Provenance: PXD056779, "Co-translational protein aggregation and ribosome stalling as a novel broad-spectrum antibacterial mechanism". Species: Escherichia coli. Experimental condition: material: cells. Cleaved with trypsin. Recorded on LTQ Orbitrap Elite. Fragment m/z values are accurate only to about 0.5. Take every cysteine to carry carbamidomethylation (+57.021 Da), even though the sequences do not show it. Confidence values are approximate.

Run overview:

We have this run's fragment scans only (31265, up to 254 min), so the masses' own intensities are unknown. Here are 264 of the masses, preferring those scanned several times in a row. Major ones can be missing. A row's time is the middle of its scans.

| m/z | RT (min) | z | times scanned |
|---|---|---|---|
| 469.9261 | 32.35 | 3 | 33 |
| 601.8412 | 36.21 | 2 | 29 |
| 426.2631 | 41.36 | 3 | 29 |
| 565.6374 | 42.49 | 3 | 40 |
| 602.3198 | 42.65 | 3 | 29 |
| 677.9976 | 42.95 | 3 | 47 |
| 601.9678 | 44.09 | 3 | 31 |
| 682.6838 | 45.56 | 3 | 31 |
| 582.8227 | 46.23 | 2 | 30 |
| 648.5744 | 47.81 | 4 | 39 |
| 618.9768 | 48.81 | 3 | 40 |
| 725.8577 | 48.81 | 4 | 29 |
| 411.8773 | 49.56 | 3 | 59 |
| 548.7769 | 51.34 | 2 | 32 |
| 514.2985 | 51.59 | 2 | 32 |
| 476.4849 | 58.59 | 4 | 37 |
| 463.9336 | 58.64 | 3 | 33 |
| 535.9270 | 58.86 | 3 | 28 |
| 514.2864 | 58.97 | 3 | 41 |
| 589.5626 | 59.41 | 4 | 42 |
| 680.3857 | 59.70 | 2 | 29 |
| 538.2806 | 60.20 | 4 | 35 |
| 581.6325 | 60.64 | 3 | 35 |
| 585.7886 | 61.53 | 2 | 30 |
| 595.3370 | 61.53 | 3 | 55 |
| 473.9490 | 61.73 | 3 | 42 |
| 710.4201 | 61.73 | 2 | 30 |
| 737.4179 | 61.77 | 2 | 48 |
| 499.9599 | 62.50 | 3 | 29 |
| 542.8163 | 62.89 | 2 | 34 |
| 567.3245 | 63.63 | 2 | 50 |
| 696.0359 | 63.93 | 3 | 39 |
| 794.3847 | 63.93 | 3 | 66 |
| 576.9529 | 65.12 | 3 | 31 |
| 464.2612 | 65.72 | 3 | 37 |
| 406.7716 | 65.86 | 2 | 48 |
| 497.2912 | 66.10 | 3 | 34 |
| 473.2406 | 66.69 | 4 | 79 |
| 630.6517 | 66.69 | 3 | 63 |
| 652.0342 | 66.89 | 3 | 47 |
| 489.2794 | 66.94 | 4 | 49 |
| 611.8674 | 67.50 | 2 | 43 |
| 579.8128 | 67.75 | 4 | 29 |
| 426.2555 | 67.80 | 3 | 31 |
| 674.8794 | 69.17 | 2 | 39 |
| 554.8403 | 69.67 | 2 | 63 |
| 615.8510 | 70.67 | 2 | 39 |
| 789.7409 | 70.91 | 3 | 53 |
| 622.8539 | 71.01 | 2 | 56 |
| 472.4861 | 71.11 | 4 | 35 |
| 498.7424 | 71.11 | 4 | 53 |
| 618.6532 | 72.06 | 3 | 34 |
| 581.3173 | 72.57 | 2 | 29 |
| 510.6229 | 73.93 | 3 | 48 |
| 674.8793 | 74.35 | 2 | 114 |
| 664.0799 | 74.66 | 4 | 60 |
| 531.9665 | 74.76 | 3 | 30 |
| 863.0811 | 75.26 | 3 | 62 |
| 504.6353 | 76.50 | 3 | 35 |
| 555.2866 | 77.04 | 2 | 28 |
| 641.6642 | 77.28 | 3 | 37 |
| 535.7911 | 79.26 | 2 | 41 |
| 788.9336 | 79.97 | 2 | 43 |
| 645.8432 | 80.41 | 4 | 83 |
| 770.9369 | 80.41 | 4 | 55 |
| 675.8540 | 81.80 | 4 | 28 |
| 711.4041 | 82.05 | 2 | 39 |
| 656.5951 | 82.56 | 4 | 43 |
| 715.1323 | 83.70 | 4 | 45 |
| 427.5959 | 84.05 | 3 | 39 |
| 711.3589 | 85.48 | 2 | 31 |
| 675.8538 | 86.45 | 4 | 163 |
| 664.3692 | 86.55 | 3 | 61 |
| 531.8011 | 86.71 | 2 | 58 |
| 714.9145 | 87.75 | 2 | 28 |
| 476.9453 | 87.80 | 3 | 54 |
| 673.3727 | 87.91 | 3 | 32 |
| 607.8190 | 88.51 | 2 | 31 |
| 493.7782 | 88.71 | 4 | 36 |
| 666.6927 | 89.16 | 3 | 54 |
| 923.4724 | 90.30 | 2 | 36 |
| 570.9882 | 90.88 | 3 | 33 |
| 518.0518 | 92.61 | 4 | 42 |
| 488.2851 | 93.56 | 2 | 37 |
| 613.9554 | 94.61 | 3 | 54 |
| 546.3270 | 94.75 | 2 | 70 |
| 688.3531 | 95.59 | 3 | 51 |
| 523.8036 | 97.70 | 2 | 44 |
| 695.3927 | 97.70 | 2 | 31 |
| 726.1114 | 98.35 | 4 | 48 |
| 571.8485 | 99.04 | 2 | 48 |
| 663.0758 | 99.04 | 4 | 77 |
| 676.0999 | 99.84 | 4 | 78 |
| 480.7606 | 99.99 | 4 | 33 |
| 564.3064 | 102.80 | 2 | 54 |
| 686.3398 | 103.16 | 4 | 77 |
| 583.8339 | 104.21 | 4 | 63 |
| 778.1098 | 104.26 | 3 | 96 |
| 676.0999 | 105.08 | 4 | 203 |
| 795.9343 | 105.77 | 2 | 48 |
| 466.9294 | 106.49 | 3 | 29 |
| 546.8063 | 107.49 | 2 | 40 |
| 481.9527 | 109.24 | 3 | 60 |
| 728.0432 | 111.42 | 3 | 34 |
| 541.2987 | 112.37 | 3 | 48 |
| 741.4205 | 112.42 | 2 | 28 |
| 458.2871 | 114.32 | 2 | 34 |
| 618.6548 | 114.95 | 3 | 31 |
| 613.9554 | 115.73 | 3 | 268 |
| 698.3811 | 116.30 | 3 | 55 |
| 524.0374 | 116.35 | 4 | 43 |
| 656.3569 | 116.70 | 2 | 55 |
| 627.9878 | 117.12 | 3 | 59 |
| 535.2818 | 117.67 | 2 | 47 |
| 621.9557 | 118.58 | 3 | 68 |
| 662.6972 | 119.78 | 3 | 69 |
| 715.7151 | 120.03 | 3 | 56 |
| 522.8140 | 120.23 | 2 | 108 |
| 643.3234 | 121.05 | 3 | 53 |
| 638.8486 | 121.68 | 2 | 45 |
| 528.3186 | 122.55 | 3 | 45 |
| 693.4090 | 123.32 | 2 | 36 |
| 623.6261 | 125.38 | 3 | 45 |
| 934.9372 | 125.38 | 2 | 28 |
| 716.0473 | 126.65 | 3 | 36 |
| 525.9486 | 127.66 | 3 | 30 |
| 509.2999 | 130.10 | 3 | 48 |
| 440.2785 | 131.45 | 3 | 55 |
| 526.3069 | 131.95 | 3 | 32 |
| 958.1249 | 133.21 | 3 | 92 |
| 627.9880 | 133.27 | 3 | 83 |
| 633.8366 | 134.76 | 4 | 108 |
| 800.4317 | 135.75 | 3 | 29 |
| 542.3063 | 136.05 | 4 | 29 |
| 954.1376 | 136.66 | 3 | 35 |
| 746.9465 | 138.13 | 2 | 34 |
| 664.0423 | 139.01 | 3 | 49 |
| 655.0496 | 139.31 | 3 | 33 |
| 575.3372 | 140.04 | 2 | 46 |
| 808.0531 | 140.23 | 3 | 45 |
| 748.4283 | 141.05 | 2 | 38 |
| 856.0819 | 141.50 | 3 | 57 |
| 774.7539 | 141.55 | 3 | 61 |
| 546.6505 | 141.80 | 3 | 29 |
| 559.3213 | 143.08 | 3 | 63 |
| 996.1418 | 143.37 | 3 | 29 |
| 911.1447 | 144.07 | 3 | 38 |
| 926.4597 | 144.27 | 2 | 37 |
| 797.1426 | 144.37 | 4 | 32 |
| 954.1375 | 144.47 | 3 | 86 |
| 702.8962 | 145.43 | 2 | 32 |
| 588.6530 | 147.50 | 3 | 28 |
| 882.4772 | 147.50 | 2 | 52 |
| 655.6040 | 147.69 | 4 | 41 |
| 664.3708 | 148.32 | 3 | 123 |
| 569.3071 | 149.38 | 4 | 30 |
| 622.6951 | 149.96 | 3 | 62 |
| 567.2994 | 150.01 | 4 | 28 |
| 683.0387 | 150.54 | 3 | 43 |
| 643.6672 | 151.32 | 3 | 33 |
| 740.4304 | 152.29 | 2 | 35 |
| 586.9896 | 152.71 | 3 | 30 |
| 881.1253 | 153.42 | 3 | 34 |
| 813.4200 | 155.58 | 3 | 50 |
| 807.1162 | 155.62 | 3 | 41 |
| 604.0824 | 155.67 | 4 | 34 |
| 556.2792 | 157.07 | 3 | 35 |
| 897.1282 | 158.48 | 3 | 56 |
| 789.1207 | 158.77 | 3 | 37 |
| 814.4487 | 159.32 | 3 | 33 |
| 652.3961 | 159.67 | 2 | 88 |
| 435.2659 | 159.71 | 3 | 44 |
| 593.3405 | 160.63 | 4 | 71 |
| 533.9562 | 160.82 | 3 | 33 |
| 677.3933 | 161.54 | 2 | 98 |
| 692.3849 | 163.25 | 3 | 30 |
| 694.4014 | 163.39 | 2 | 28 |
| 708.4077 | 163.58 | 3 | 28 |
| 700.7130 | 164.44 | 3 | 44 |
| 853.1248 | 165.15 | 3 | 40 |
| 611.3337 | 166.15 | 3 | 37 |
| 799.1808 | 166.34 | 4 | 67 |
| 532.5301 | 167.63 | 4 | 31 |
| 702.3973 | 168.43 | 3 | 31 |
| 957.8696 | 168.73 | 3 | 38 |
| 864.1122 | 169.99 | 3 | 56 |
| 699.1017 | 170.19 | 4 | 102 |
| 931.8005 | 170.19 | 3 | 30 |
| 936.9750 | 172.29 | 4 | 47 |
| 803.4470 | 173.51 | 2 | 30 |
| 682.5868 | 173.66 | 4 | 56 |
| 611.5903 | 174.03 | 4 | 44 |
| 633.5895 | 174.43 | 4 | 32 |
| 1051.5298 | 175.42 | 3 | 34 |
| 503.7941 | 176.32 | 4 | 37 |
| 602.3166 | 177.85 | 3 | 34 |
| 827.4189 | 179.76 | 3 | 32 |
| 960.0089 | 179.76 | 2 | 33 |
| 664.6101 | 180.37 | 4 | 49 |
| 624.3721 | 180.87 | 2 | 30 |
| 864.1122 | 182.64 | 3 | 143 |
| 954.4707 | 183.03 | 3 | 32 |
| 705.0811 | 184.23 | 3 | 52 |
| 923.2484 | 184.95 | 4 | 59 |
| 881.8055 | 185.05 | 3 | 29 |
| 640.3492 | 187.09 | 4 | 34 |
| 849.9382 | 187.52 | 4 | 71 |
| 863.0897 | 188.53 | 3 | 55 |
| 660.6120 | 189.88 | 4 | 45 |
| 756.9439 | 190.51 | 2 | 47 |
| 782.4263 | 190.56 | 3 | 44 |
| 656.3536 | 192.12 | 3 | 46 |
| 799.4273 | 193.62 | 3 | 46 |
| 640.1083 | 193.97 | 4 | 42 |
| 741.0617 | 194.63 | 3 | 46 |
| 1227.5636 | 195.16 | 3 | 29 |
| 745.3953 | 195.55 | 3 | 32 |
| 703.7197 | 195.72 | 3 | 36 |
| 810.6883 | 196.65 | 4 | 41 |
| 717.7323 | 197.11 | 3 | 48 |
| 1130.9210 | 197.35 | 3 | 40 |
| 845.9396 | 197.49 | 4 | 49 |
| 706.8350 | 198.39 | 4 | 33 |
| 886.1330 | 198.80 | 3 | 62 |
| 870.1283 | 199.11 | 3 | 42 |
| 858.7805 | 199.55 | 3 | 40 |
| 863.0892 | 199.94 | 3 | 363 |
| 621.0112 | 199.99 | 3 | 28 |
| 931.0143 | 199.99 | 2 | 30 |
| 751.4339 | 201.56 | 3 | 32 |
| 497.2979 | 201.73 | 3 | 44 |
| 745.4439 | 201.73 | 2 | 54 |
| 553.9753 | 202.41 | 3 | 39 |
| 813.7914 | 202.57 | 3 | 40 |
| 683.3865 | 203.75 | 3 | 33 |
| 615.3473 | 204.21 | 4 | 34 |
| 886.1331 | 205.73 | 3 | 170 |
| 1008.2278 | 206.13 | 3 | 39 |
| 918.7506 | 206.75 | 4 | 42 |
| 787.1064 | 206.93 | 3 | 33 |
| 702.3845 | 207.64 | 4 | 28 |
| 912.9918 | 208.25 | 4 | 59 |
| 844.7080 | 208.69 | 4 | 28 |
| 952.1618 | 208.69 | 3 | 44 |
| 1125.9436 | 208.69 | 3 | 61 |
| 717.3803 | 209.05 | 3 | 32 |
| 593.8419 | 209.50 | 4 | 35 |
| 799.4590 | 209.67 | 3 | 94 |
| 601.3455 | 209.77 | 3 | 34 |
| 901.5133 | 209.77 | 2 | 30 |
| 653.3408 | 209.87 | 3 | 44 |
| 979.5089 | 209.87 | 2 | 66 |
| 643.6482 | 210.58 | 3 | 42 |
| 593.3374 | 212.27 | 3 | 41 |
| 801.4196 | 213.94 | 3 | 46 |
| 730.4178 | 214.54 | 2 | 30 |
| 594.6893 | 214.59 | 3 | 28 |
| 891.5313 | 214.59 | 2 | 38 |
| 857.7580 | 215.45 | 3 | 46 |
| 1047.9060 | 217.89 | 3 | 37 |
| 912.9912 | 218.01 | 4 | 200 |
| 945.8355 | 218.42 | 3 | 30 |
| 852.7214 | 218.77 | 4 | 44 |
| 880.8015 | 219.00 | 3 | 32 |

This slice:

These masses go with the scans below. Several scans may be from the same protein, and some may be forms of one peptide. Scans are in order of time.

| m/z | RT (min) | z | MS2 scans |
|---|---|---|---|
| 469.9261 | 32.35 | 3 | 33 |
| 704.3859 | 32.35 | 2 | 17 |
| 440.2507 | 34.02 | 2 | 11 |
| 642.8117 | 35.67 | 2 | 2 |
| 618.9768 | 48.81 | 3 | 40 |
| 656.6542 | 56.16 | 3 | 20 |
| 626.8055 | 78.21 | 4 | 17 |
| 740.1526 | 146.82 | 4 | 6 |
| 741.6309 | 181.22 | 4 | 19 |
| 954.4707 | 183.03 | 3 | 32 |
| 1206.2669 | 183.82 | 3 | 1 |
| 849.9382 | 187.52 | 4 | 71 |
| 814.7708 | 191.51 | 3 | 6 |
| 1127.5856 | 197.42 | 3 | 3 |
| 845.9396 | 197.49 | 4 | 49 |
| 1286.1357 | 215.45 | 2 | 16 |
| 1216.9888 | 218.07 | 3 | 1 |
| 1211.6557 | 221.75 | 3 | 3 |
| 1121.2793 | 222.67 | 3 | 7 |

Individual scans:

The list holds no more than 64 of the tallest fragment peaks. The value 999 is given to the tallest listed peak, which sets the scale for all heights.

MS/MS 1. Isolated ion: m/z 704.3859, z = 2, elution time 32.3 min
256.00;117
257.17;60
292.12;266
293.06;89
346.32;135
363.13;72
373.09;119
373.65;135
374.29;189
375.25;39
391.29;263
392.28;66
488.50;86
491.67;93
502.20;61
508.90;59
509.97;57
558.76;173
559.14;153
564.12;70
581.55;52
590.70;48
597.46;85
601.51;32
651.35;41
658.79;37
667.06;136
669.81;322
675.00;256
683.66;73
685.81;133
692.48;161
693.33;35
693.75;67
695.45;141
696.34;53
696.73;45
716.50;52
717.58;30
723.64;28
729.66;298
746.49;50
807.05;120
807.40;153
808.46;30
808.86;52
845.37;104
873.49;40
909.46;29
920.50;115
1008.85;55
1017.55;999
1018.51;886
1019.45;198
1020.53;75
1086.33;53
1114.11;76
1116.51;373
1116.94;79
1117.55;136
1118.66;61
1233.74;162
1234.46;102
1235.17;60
Fragment matches: 692.48 y5, 807.40 y6 +D, 920.50 y7 +L, 1017.55 y8 +P, 1116.51 y9 +V, 558.76 y9(2+), 292.12 b2 +YK, 391.29 b3 +V, 488.50 b4 +P, 601.51 b5 +L, 716.50 b6 +D, 845.37 b7 +E, 1233.74 b10 +YPK, 373.09 b3-H2O, 374.29 b3-NH3, 363.13 a3, 695.45 precursor-H2O(2+), 375.25 b3-NH3 M+1, 392.28 b3 M+1, 693.33 y5 M+1, 717.58 b6 M+1, 808.46 y6 M+1
Ranked matches: {"YKVPLDEYPKR": "very high"}
From: Alpha-galactosidase (melA, P06720)

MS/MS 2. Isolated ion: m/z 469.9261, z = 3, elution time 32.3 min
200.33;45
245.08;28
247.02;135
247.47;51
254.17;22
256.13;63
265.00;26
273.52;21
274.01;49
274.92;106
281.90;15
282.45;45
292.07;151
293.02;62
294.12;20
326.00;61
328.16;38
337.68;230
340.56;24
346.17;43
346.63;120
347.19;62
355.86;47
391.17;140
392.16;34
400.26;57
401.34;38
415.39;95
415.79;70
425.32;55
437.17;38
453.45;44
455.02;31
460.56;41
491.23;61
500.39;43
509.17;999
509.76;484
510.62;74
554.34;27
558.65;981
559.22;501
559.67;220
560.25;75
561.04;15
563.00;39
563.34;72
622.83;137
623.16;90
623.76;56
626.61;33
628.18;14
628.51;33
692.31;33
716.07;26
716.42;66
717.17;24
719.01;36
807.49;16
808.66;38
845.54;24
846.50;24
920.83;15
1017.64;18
Same neutral mass as scan 1, at another charge and at about the same time. Recurring here: scan 1's b2, b3, b6, b7, y5, y6, y8 and y9(2+).
Fragment matches: 400.26 y3 +PKR, 563.34 y4 +Y, 692.31 y5 +E, 346.63 y5(2+), 807.49 y6 +D, 1017.64 y8 +PL, 509.17 y8(2+), 558.65 y9(2+) +V, 622.83 y10(2+) +K, 292.07 b2 +YK, 391.17 b3 +V, 716.42 b6 +PLD, 845.54 b7 +E, 337.68 y5-H2O(2+), 392.16 b3 M+1
Ranked matches: {"YKVPLDEYPKR": "very high"}
From: Alpha-galactosidase (melA, P06720)

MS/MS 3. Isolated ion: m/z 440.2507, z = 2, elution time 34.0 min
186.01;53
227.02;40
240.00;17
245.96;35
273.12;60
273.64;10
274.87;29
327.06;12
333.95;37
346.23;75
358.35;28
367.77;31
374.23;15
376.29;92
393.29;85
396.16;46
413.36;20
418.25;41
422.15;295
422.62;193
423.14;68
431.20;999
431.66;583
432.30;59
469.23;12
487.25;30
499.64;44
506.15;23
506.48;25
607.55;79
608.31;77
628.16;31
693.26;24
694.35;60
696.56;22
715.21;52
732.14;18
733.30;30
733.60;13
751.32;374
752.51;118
Fragment matches: 245.96 y2 +VK, 393.29 y3 +F, 506.15 y4 +I, 694.35 y6 +ST, 751.32 y7 +G, 186.01 b3 +GAG, 273.12 b4 +S, 487.25 b6 +TI, 469.23 b6-H2O, 715.21 b8-H2O, 376.29 y7(2+) or y3-NH3, 431.20 precursor-H2O(2+), 752.51 y7 M+1
Ranked matches: {"GAGSTIFVK": "very high"}
From: Alpha-galactosidase (melA, P06720)

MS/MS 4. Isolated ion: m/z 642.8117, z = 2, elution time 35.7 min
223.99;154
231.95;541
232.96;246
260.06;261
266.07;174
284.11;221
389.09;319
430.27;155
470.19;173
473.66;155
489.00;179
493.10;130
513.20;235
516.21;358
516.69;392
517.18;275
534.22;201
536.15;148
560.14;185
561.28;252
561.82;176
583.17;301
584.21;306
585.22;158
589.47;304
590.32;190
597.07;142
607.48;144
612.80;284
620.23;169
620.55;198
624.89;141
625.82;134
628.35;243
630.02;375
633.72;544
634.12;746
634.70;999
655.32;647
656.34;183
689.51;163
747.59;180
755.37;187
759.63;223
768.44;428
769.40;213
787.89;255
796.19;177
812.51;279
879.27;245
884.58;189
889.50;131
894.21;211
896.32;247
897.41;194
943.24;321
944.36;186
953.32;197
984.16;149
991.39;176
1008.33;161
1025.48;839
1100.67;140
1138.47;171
Fragment matches: 284.11 y2 +HK, 470.19 y3 +W, 584.21 y4 +N, 655.32 y5 +A, 768.44 y6 +L, 896.32 y7 +Q, 1025.48 y8 +E, 513.20 y8(2+), 260.06 b2 +CV, 389.09 b3 +E, 517.18 b4 +Q, 1138.47 b9, 266.07 y2-H2O, 231.95 a2, 634.12 precursor-H2O(2+), 585.22 y4 M+1, 656.34 y5 M+1, 769.40 y6 M+1
Ranked matches: {"CVEQLANWHK": "very high"}
From: Alpha-galactosidase (melA, P06720)

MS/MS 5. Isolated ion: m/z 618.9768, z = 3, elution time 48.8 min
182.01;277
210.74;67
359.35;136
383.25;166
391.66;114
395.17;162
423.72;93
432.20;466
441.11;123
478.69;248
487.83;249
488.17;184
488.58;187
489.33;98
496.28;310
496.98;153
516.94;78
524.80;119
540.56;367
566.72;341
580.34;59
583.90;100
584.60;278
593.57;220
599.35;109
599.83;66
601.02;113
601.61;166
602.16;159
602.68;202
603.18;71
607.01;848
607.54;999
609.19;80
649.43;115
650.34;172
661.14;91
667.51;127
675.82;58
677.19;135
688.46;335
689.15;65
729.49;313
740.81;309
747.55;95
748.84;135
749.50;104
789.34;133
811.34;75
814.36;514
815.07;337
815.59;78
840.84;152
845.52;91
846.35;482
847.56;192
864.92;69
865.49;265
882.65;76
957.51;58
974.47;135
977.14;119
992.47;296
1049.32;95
Fragment matches: 359.35 y3 +LAR, 488.17 y4 +E, 688.46 y6 +AE, 789.34 y7 +T, 395.17 y7(2+), 846.35 y8 +G, 423.72 y8(2+), 974.47 y9 +Q, 487.83 y9(2+), 649.43 y12(2+) +HSV, 729.49 y13(2+) +C, 814.36 y15(2+) +GL, 391.66 b7(2+), 441.11 b8(2+) +V, 584.60 b11(2+) +QGT, 748.84 b14(2+) +AEE, 840.84 b16(2+) +LA, 599.35 y5-H2O, 957.51 y9-NH3, 677.19 b6-H2O, 432.20 b8-H2O(2+), 496.28 b9-H2O(2+)
Ranked matches: {"QVGLCHSVQGTAEELAR": "very high"}
From: Alpha-galactosidase (melA, P06720)

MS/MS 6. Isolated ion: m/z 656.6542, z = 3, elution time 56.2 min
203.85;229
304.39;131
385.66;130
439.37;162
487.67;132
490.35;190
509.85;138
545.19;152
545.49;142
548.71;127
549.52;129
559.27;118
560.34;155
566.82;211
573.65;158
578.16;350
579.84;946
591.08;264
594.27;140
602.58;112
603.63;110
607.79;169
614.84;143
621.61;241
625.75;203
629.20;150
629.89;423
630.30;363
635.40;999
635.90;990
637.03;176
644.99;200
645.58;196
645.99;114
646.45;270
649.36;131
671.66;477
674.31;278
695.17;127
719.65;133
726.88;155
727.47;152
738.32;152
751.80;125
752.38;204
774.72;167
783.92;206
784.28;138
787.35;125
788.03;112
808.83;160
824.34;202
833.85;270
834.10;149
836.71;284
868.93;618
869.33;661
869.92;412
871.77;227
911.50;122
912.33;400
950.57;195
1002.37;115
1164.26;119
Fragment matches: 545.19 y4, 674.31 y5 +E, 787.35 y6 +L, 950.57 y7 +Y, 549.52 y8(2+) +F, 726.88 y11(2+) +HM(ox)A, 783.92 y12(2+) +N, 869.33 y14(2+) +GI, 579.84 y14(3+), 509.85 b9(2+), 833.85 b14(2+), 911.50 b15(2+) +R, 635.40 b6-H2O
Ranked matches: {"CAGINHM(ox)AFYLELERK": "very high"}
From: Alpha-galactosidase (melA, P06720)

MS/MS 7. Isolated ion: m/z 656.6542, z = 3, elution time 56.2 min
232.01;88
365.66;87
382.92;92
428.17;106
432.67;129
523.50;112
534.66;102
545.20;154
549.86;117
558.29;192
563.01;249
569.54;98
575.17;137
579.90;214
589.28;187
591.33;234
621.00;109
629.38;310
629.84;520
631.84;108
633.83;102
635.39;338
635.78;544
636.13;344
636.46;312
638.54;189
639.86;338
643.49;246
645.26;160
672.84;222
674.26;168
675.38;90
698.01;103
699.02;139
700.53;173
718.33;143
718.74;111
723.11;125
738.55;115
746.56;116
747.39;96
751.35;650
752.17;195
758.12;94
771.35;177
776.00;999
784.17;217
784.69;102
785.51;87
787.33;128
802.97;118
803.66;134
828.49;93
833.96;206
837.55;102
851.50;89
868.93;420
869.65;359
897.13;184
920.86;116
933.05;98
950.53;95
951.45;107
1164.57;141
Same precursor as scan 6 and at about the same time. Shared peaks include scan 6's y4, y5, y6, y7, y12(2+), y14(2+) and y14(3+).
Fragment matches: 545.20 y4, 674.26 y5 +E, 787.33 y6 +L, 950.53 y7 +Y, 784.17 y12(2+), 868.93 y14(2+) +GI, 579.90 y14(3+), 232.01 b2 +CA, 591.33 b10(2+), 635.39 b6-H2O, 675.38 y5 M+1
Ranked matches: {"CAGINHM(ox)AFYLELERK": "high"}
From: Alpha-galactosidase (melA, P06720)

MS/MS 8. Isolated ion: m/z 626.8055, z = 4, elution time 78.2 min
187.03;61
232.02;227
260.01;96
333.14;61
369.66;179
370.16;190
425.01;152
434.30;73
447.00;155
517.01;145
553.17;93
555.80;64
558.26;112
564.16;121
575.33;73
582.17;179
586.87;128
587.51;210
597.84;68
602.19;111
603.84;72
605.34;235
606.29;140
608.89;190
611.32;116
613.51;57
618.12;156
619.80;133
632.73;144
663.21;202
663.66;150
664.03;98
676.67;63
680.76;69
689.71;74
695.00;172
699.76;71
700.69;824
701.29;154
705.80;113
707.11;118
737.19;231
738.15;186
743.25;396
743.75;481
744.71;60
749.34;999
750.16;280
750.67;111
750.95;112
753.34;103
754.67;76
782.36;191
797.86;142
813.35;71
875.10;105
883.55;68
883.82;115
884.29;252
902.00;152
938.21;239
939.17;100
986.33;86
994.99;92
Fragment matches: 333.14 y3 +ASR, 447.00 y4 +N, 575.33 y5 +K, 369.66 y6(2+) +Y, 434.30 y7(2+) +E, 619.80 y10(2+) +ELE, 938.21 y15(2+), 749.34 y18(3+) +EQL, 260.01 b2 +CV, 517.01 b4 +EQ, 701.29 b6 +LA, 754.67 b12(2+), 883.82 b14(2+) +EE, 232.02 a2, 743.25 y12-H2O(2+) or y18-H2O(3+)
Ranked matches: {"CVEQLANWHKELEEYKNASR": "very high"}
From: a variant or close relative of Alpha-galactosidase (melA, P06720)

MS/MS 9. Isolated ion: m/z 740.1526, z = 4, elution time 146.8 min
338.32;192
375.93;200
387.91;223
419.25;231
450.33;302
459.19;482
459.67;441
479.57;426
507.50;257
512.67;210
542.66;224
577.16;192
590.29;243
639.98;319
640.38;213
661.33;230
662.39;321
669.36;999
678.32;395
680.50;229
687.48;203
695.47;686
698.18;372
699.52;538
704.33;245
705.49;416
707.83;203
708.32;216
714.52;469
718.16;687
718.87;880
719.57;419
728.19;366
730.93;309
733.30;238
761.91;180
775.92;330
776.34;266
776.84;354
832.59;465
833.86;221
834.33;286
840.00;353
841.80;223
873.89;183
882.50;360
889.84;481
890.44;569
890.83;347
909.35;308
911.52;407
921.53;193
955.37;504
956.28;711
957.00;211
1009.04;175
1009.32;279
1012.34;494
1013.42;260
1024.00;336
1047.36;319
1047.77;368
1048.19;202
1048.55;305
Fragment matches: 775.92 y13(2+), 832.59 y14(2+) +I, 890.44 y15(2+) +D, 955.37 y16(2+) +M, 1012.34 y17(2+) +L, 1047.77 y18(2+) +A, 590.29 b11(2+), 704.33 b13(2+) +DI, 761.91 b14(2+) +D, 733.30 b7-H2O
Ranked matches: {"EALKTAHIALMDIDPTRLEESHIVVR": "high"}
From: Alpha-galactosidase (melA, P06720)

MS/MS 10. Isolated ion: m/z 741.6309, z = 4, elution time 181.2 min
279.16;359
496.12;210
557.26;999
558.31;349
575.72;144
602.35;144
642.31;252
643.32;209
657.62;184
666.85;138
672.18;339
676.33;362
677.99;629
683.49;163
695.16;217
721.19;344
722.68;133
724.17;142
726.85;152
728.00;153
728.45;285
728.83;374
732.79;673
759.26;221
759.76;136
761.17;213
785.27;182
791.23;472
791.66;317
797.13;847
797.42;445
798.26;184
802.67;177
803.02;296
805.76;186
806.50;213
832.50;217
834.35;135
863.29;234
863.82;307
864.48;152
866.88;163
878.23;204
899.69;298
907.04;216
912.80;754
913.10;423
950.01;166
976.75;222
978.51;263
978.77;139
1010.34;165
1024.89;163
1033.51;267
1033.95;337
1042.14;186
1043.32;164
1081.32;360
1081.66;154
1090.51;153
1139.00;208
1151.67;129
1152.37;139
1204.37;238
Fragment matches: 557.26 y5, 279.16 y5(2+), 672.18 y6 +D, 785.27 y7 +I, 642.31 y11(2+), 677.99 y12(2+) +A, 863.82 y15(2+) +EEL, 978.51 y18(2+) +GTA, 1042.14 y19(2+) +Q, 912.80 y25(3+), 805.76 b15(2+), 976.75 b18(2+) +ARD, 1090.51 b20(2+) +LN, 695.16 b6 or y19(3+), 803.02 y22(3+) or b22(3+)
Ranked matches: {"QVGLCHSVQGTAEELARDLNIDPATLR": "very high"}
From: Alpha-galactosidase (melA, P06720)

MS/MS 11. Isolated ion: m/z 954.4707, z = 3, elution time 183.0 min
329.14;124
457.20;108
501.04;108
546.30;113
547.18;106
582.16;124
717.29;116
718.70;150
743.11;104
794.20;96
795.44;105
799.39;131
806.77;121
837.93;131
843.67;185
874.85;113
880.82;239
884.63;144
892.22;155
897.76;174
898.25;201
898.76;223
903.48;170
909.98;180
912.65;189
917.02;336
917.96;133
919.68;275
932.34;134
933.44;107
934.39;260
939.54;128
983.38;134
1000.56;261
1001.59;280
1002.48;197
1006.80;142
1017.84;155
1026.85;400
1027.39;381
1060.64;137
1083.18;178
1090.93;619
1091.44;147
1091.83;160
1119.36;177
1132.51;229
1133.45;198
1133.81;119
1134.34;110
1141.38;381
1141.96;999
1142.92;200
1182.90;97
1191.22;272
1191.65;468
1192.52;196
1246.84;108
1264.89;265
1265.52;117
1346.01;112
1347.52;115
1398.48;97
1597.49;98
Fragment matches: 329.14 y3 +PGR, 457.20 y4 +K, 717.29 y6 +FI, 903.48 y7 +W, 1000.56 y8 +P, 501.04 y8(2+), 806.77 y13(2+), 874.85 y14(2+) +H, 939.54 y15(2+) +E, 1026.85 y17(2+) +SS, 1090.93 y18(2+) +E, 1141.96 y19(2+) +T, 1191.22 y20(2+) +V, 843.67 y21(3+) +F, 1346.01 y22(2+) +Y, 917.02 y23(3+) +G, 799.39 b14(2+), 880.82 b15(2+) +Y, 1264.89 y21(2+) or y10
Ranked matches: {"LGYFVTESSEHFAEYTPWFIKPGR": "very high"}
From: Alpha-galactosidase (melA, P06720)

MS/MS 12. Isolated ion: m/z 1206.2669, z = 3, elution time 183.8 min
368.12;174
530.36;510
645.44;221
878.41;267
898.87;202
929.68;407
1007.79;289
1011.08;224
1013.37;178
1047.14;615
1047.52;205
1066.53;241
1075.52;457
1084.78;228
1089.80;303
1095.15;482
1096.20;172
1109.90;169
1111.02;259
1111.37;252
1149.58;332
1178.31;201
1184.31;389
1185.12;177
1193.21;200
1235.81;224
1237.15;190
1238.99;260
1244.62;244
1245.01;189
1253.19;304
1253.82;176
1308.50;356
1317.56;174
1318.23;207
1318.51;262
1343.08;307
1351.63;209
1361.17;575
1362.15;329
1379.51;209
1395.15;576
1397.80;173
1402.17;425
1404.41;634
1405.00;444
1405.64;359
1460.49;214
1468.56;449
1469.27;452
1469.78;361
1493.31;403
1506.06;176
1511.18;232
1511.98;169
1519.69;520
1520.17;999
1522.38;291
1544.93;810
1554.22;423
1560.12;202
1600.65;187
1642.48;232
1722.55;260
Compared with scan 11, this peptide measures about 755.39 Da heavier. Shifted by that mass, divided by the ion's charge: scan 11's y3 to 1084.78 (y9 here), y13(2+) to 1184.31 (y19(2+) here), y15(2+) to 1317.56 (y21(2+) here), y17(2+) to 1404.41 (y23(2+) here), y19(2+) to 1519.69 (y25(2+) here).
Fragment matches: 530.36 y4, 645.44 y5 +D, 1084.78 y9, 1075.52 y17(2+), 1111.02 y18(2+) +A, 1184.31 y19(2+) +F, 1317.56 y21(2+) +EH, 1361.17 y22(2+) +S, 1404.41 y23(2+) +S, 1519.69 y25(2+) +TE, 1013.37 y25(3+), 1642.48 y27(2+) +FV, 1149.58 y28(3+) +Y, 1397.80 b12, 1600.65 b27(2+), 1351.63 y22-H2O(2+), 1379.51 b12-H2O, 878.41 y14(2+) or y21(3+), 1468.56 b13 or y24(2+)
Ranked matches: {"LGYFVTESSEHFAEYTPWFIKPGREDLIER": "high"}
From: Alpha-galactosidase (melA, P06720)

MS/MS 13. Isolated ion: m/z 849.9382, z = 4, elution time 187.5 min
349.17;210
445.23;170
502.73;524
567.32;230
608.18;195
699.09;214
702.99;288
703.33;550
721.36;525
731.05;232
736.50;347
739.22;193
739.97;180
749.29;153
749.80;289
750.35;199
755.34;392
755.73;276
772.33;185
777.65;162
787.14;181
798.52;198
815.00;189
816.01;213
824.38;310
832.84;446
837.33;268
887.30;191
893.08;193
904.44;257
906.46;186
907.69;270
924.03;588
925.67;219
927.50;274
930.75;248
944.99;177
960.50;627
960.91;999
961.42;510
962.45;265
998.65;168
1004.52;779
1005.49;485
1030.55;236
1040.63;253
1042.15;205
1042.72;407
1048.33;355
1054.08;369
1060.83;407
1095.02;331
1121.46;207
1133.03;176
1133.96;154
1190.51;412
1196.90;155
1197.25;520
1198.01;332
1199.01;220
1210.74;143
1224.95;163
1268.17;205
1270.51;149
Fragment matches: 445.23 y4, 608.18 y5 +Y, 721.36 y6 +I, 907.69 y8 +SV, 1004.52 y9 +P, 502.73 y9(2+), 1190.51 y11 +GE, 567.32 b5, 904.44 b16(2+), 960.91 b17(2+) +I, 702.99 b18(3+) +W, 736.50 b19(3+) +T, 1133.03 b20(2+) +G, 1197.25 b21(2+) +E, 893.08 b24(3+) +PSV, 930.75 b25(3+) +I, 1042.15 b28(3+) +YGN, 703.33 y6-H2O, 1005.49 y9 M+1
Ranked matches: {"IDIKPSREYASTIM(ox)NAIWTGEPSVIYGNVR": "high"}
From: Alpha-galactosidase (melA, P06720)

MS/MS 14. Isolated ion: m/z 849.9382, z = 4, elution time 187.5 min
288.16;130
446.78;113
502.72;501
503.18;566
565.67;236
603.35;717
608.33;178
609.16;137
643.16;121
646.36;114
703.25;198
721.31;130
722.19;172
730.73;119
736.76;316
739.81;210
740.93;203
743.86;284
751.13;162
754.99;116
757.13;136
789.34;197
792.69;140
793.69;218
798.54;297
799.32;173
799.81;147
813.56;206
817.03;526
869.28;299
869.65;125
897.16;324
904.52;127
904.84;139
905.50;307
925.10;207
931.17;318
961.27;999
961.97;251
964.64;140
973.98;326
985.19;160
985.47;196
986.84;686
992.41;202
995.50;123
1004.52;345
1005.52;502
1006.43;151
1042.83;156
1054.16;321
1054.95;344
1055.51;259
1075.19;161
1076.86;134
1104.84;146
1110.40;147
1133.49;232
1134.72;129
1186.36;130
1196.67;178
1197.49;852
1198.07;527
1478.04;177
The same precursor as scan 13 and at about the same time. Shared peaks include that scan's b19(3+), b21(2+), y5, y6, y9 and y9(2+).
Fragment matches: 608.33 y5, 721.31 y6 +I, 1004.52 y9 +PSV, 503.18 y9(2+), 1133.49 y10 +E, 646.36 y12(2+) +TG, 961.97 y17(2+), 603.35 b16(3+), 736.76 b19(3+) +IWT, 1197.49 b21(2+) +GE, 798.54 b21(3+), 1075.19 b29(3+)
Ranked matches: {"IDIKPSREYASTIM(ox)NAIWTGEPSVIYGNVR": "high"}
From: Alpha-galactosidase (melA, P06720)

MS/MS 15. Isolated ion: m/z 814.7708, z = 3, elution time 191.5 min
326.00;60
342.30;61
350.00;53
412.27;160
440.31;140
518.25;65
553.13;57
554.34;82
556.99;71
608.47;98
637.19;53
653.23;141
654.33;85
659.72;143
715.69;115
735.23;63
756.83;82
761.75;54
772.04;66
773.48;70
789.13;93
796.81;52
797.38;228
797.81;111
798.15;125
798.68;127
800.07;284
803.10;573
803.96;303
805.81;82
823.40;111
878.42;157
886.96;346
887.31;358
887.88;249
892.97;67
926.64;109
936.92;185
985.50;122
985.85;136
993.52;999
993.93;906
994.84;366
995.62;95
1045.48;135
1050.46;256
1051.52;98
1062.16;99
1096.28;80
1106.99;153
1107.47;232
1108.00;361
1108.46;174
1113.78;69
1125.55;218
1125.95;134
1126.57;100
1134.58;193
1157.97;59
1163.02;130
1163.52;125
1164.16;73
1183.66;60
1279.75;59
Fragment matches: 659.72 y11(2+), 715.69 y12(2+) +L, 823.40 y14(2+) +TL, 887.31 y15(2+) +Q, 936.92 y16(2+) +V, 993.52 y17(2+) +N, 1050.46 y18(2+) +I, 1106.99 y19(2+) +N, 1157.97 y20(2+) +T, 1125.55 b10, 1134.58 b20(2+), 773.48 y6-NH3, 326.00 b3-H2O, 553.13 b5-H2O, 653.23 b6-NH3, 440.31 b4-NH3 or y11(3+), 554.34 b5-NH3 or b10-H2O(2+)
Ranked matches: {"QTNINVQTLLTEAILTENRDR": "very high"}
From: Alpha-galactosidase (melA, P06720)

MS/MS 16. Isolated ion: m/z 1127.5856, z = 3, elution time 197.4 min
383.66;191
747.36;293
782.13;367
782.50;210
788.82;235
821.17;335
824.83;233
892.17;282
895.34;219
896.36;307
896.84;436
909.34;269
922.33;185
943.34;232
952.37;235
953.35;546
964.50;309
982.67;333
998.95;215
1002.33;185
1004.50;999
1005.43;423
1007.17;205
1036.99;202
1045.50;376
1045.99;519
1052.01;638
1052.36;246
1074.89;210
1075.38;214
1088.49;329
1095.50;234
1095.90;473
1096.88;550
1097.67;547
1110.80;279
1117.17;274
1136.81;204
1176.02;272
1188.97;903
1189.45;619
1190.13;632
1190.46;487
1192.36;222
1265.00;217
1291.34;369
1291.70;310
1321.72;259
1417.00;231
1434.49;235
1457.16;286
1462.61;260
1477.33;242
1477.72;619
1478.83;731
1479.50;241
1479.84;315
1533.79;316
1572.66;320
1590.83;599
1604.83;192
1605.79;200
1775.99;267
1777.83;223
Relative to scan 13, this peptide measures about 15.99 Da lighter. Recurring here: scan 13's y9. Moved by the same mass, divided by the ion's charge: that scan's b16(2+) to 896.36, b21(2+) to 1188.97.
Fragment matches: 1004.50 y9, 1291.34 y12 +TGE, 1477.72 y13 +W, 1590.83 y14 +I, 1775.99 y16 +NA, 896.36 b16(2+), 952.37 b17(2+) +I, 1045.99 b18(2+) +W, 1095.90 b19(2+) +T, 1188.97 b21(2+) +GE, 922.33 b8-NH3, 943.34 b17-H2O(2+), 1321.72 b24-H2O(2+), 1005.43 y9 M+1
Ranked matches: {"IDIKPSREYASTIMNAIWTGEPSVIYGNVR": "low"}
From: Alpha-galactosidase (melA, P06720), if the peptide is right

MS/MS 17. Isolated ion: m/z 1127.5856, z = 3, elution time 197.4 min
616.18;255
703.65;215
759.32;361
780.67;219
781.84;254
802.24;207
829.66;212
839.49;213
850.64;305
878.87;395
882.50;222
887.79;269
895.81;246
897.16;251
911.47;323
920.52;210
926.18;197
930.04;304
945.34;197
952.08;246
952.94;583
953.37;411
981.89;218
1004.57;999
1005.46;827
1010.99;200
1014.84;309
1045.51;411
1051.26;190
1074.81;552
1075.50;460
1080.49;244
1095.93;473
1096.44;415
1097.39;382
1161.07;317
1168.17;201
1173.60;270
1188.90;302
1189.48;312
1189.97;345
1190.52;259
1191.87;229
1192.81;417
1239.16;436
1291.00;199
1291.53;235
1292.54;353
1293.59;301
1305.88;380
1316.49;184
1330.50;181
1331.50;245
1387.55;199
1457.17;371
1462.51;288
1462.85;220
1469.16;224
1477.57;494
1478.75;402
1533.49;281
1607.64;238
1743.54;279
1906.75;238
Compared with scan 13, this peptide measures about 15.99 Da lighter. Recurring here: that scan's y9. Shifted by that mass, divided by the ion's charge: that scan's b17(2+) to 952.94, b21(2+) to 1189.48.
Fragment matches: 1004.57 y9, 1291.53 y12 +TGE, 1477.57 y13 +W, 1906.75 y17, 1010.99 y18(2+) +I, 1173.60 b10, 895.81 b16(2+), 952.94 b17(2+) +I, 1045.51 b18(2+) +W, 1095.93 b19(2+) +T, 1189.48 b21(2+) +GE, 1330.50 b24(2+) +PSV, 1387.55 b25(2+) +I, 1469.16 b26(2+) +Y, 887.79 b24(3+) or b16-NH3(2+), 1478.75 y13 M+1
Ranked matches: {"IDIKPSREYASTIMNAIWTGEPSVIYGNVR": "high"}
From: Alpha-galactosidase (melA, P06720)

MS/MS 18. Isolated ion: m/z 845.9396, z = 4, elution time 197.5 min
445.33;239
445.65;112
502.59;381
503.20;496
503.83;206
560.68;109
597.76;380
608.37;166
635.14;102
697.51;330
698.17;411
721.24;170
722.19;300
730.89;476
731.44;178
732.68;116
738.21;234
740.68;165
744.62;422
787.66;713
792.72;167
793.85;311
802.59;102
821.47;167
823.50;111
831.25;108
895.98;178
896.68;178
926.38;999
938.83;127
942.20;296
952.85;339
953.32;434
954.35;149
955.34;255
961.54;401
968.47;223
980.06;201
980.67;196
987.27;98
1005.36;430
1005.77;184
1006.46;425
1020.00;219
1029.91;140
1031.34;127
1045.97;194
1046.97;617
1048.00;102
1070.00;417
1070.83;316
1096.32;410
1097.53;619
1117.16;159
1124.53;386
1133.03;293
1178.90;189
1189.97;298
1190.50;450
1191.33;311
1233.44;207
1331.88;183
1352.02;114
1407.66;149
The same neutral mass as scan 17, at another charge and at about the same time. Recurring here: that scan's b16(2+), b17(2+) and b19(2+).
Fragment matches: 445.33 y4, 608.37 y5 +Y, 721.24 y6 +I, 1190.50 y11, 1407.66 y25(2+), 738.21 b13(2+), 895.98 b16(2+) +MNA, 597.76 b16(3+), 952.85 b17(2+) +I, 697.51 b18(3+) +W, 1096.32 b19(2+) +T, 1124.53 b20(2+) +G, 1191.33 y11 M+1
Ranked matches: {"IDIKPSREYASTIMNAIWTGEPSVIYGNVR": "high"}
From: Alpha-galactosidase (melA, P06720)

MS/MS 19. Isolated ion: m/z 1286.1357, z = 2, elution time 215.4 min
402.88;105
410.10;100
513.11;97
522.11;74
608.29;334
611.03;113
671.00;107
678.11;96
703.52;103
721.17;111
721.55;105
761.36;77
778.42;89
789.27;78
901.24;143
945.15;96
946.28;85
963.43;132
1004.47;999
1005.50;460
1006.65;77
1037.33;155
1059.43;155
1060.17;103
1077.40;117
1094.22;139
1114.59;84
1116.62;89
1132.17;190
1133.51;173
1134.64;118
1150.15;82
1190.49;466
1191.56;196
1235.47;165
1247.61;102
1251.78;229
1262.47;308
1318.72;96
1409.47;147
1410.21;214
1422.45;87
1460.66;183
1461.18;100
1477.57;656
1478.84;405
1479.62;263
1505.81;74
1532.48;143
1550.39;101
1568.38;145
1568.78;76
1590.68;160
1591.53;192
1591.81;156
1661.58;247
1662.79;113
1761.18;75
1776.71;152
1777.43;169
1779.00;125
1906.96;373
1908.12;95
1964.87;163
Relative to scan 18, the neutral mass is about 809.47 Da lighter. Recurring here: that scan's y5, y6 and y11.
Fragment matches: 608.29 y5, 721.17 y6 +I, 1004.47 y9 +PSV, 1133.51 y10 +E, 1190.49 y11 +G, 1477.57 y13 +WT, 1590.68 y14 +I, 1661.58 y15 +A, 1906.96 y17 +MN, 1094.22 b10, 1116.62 y10-NH3, 1460.66 y13-NH3, 778.42 b7-H2O, 963.43 b9-H2O, 1077.40 b10-NH3, 1262.47 b11-H2O, 1005.50 y9 M+1, 1134.64 y10 M+1, 1191.56 y11 M+1, 1591.53 y14 M+1, 1908.12 y17 M+1
Ranked matches: {"EYASTIMNAIWTGEPSVIYGNVR": "high"}
From: Alpha-galactosidase (melA, P06720)

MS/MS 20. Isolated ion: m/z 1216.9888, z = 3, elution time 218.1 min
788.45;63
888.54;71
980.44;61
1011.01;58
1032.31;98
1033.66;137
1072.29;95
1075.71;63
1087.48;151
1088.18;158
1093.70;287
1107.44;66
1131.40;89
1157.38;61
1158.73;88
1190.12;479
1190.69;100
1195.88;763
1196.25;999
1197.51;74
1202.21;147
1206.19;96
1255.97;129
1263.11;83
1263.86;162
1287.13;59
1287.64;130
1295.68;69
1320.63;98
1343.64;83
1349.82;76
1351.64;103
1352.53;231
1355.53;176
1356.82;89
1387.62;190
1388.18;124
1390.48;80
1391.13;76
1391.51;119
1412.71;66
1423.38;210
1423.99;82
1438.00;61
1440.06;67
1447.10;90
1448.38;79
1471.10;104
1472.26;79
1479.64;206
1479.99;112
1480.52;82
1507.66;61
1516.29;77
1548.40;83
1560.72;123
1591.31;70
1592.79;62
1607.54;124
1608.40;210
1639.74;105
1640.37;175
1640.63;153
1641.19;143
Fragment matches: 1087.48 y9, 1107.44 y19(2+), 1351.64 y23(2+), 1387.62 y24(2+) +A, 1479.64 y26(2+) +LA, 1591.31 y28(2+) +SH, 1639.74 y29(2+) +P, 1093.70 y29(3+), 1131.40 y30(3+) +L, 1412.71 y12-H2O
Ranked matches: {"VGTLPSHLAALM(ox)QTNINVQTLLTEAILTENRDR": "high"}
From: Alpha-galactosidase (melA, P06720)

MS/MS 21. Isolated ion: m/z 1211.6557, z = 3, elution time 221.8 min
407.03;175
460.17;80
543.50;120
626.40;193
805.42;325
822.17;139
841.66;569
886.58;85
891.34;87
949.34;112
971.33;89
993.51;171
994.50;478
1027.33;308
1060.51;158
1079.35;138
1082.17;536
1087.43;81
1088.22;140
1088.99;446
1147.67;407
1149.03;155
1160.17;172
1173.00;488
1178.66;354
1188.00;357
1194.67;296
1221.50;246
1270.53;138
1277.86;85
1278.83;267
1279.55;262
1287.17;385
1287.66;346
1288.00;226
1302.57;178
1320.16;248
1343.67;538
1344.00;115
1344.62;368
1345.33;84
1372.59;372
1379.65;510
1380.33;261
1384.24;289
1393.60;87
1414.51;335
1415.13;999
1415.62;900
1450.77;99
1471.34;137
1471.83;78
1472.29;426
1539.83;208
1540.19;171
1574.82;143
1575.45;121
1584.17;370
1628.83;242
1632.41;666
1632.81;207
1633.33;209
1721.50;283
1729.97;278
Relative to scan 20, the neutral mass is about 16.00 Da lighter. Recurring here: that scan's y9. Moved by the same mass, divided by the ion's charge: scan 20's y23(2+) to 1343.67, y24(2+) to 1379.65, y26(2+) to 1471.34.
Fragment matches: 1087.43 y9, 993.51 y17(2+), 1221.50 y21(2+), 1287.17 y22(2+) +M, 1343.67 y23(2+) +L, 1379.65 y24(2+) +A, 1415.13 y25(2+) +A, 1471.34 y26(2+) +L, 1539.83 y27(2+) +H, 1178.66 y32(3+), 805.42 b8, 1060.51 b11 +AAL, 1729.97 b32(2+) or y31-H2O(2+)
Ranked matches: {"VGTLPSHLAALMQTNINVQTLLTEAILTENRDR": "high"}
From: Alpha-galactosidase (melA, P06720)

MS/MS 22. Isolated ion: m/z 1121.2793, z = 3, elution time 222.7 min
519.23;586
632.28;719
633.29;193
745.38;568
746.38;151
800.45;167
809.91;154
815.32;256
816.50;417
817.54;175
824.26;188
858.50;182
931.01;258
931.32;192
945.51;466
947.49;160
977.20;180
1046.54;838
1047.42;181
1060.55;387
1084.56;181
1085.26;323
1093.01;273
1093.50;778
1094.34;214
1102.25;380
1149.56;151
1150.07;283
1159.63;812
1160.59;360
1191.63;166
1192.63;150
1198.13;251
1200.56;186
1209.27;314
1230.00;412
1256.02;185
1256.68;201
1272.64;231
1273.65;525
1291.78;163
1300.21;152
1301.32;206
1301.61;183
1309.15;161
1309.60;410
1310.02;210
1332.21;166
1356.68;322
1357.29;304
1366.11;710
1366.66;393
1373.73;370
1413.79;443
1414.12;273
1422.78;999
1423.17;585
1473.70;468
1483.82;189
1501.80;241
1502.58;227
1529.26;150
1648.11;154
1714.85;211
Fragment matches: 519.23 y4, 632.28 y5 +L, 745.38 y6 +I, 816.50 y7 +A, 945.51 y8 +E, 1046.54 y9 +T, 1159.63 y10 +L, 1272.64 y11 +L, 1373.73 y12 +T, 1501.80 y13 +Q, 1714.85 y15 +NV, 947.49 b10, 1060.55 b11 +L, 1191.63 b12 +M, 824.26 b16(2+), 931.01 b18(2+) +NV, 1102.25 b21(2+) +QTL, 1209.27 b23(2+) +LT, 1273.65 b24(2+) +E, 1309.60 b25(2+) +A, 1366.11 b26(2+) +I, 1422.78 b27(2+) +L, 1483.82 y13-H2O, 1301.61 b13-H2O, 1300.21 b25-H2O(2+), 1356.68 b26-H2O(2+) or y12-NH3, 633.29 y5 M+1, 746.38 y6 M+1, 817.54 y7 M+1, 1047.42 y9 M+1, 1160.59 y10 M+1, 1192.63 b12 M+1
Ranked matches: {"VGTLPSHLAALMQTNINVQTLLTEAILTENR": "very high"}
From: Alpha-galactosidase (melA, P06720)

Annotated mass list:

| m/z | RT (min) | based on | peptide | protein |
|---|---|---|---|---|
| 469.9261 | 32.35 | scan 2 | YKVPLDEYPKR | melA |
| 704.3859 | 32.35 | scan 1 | YKVPLDEYPKR | melA |
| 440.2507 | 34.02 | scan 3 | GAGSTIFVK | melA |
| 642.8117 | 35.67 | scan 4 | CVEQLANWHK | melA |
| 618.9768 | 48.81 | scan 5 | QVGLCHSVQGTAEELAR | melA |
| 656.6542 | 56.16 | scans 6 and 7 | CAGINHM(ox)AFYLELERK | melA |
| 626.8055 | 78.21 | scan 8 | CVEQLANWHKELEEYKNASR | a variant or close relative of melA |
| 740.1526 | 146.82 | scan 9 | EALKTAHIALMDIDPTRLEESHIVVR | melA |
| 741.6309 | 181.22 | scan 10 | QVGLCHSVQGTAEELARDLNIDPATLR | melA |
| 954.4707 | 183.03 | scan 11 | LGYFVTESSEHFAEYTPWFIKPGR | melA |
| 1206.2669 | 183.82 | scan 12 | LGYFVTESSEHFAEYTPWFIKPGREDLIER | melA |
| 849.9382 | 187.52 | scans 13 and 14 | IDIKPSREYASTIM(ox)NAIWTGEPSVIYGNVR | melA |
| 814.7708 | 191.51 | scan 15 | QTNINVQTLLTEAILTENRDR | melA |
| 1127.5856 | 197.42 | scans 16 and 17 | IDIKPSREYASTIMNAIWTGEPSVIYGNVR | melA |
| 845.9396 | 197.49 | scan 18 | IDIKPSREYASTIMNAIWTGEPSVIYGNVR | melA |
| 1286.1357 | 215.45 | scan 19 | EYASTIMNAIWTGEPSVIYGNVR | melA |
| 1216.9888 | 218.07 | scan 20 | VGTLPSHLAALM(ox)QTNINVQTLLTEAILTENRDR | melA |
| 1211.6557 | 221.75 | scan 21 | VGTLPSHLAALMQTNINVQTLLTEAILTENRDR | melA |
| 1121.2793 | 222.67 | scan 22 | VGTLPSHLAALMQTNINVQTLLTEAILTENR | melA |

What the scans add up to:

- Scans 1, 2, 3, 4, 5, 6, 7, 8, 9, 10, 11, 12, 13, 14, 15, 17, 18, 19, 20, 21 and 22: 15 peptides of Alpha-galactosidase (melA, P06720) or of its close relatives. Scan 16 may belong here too.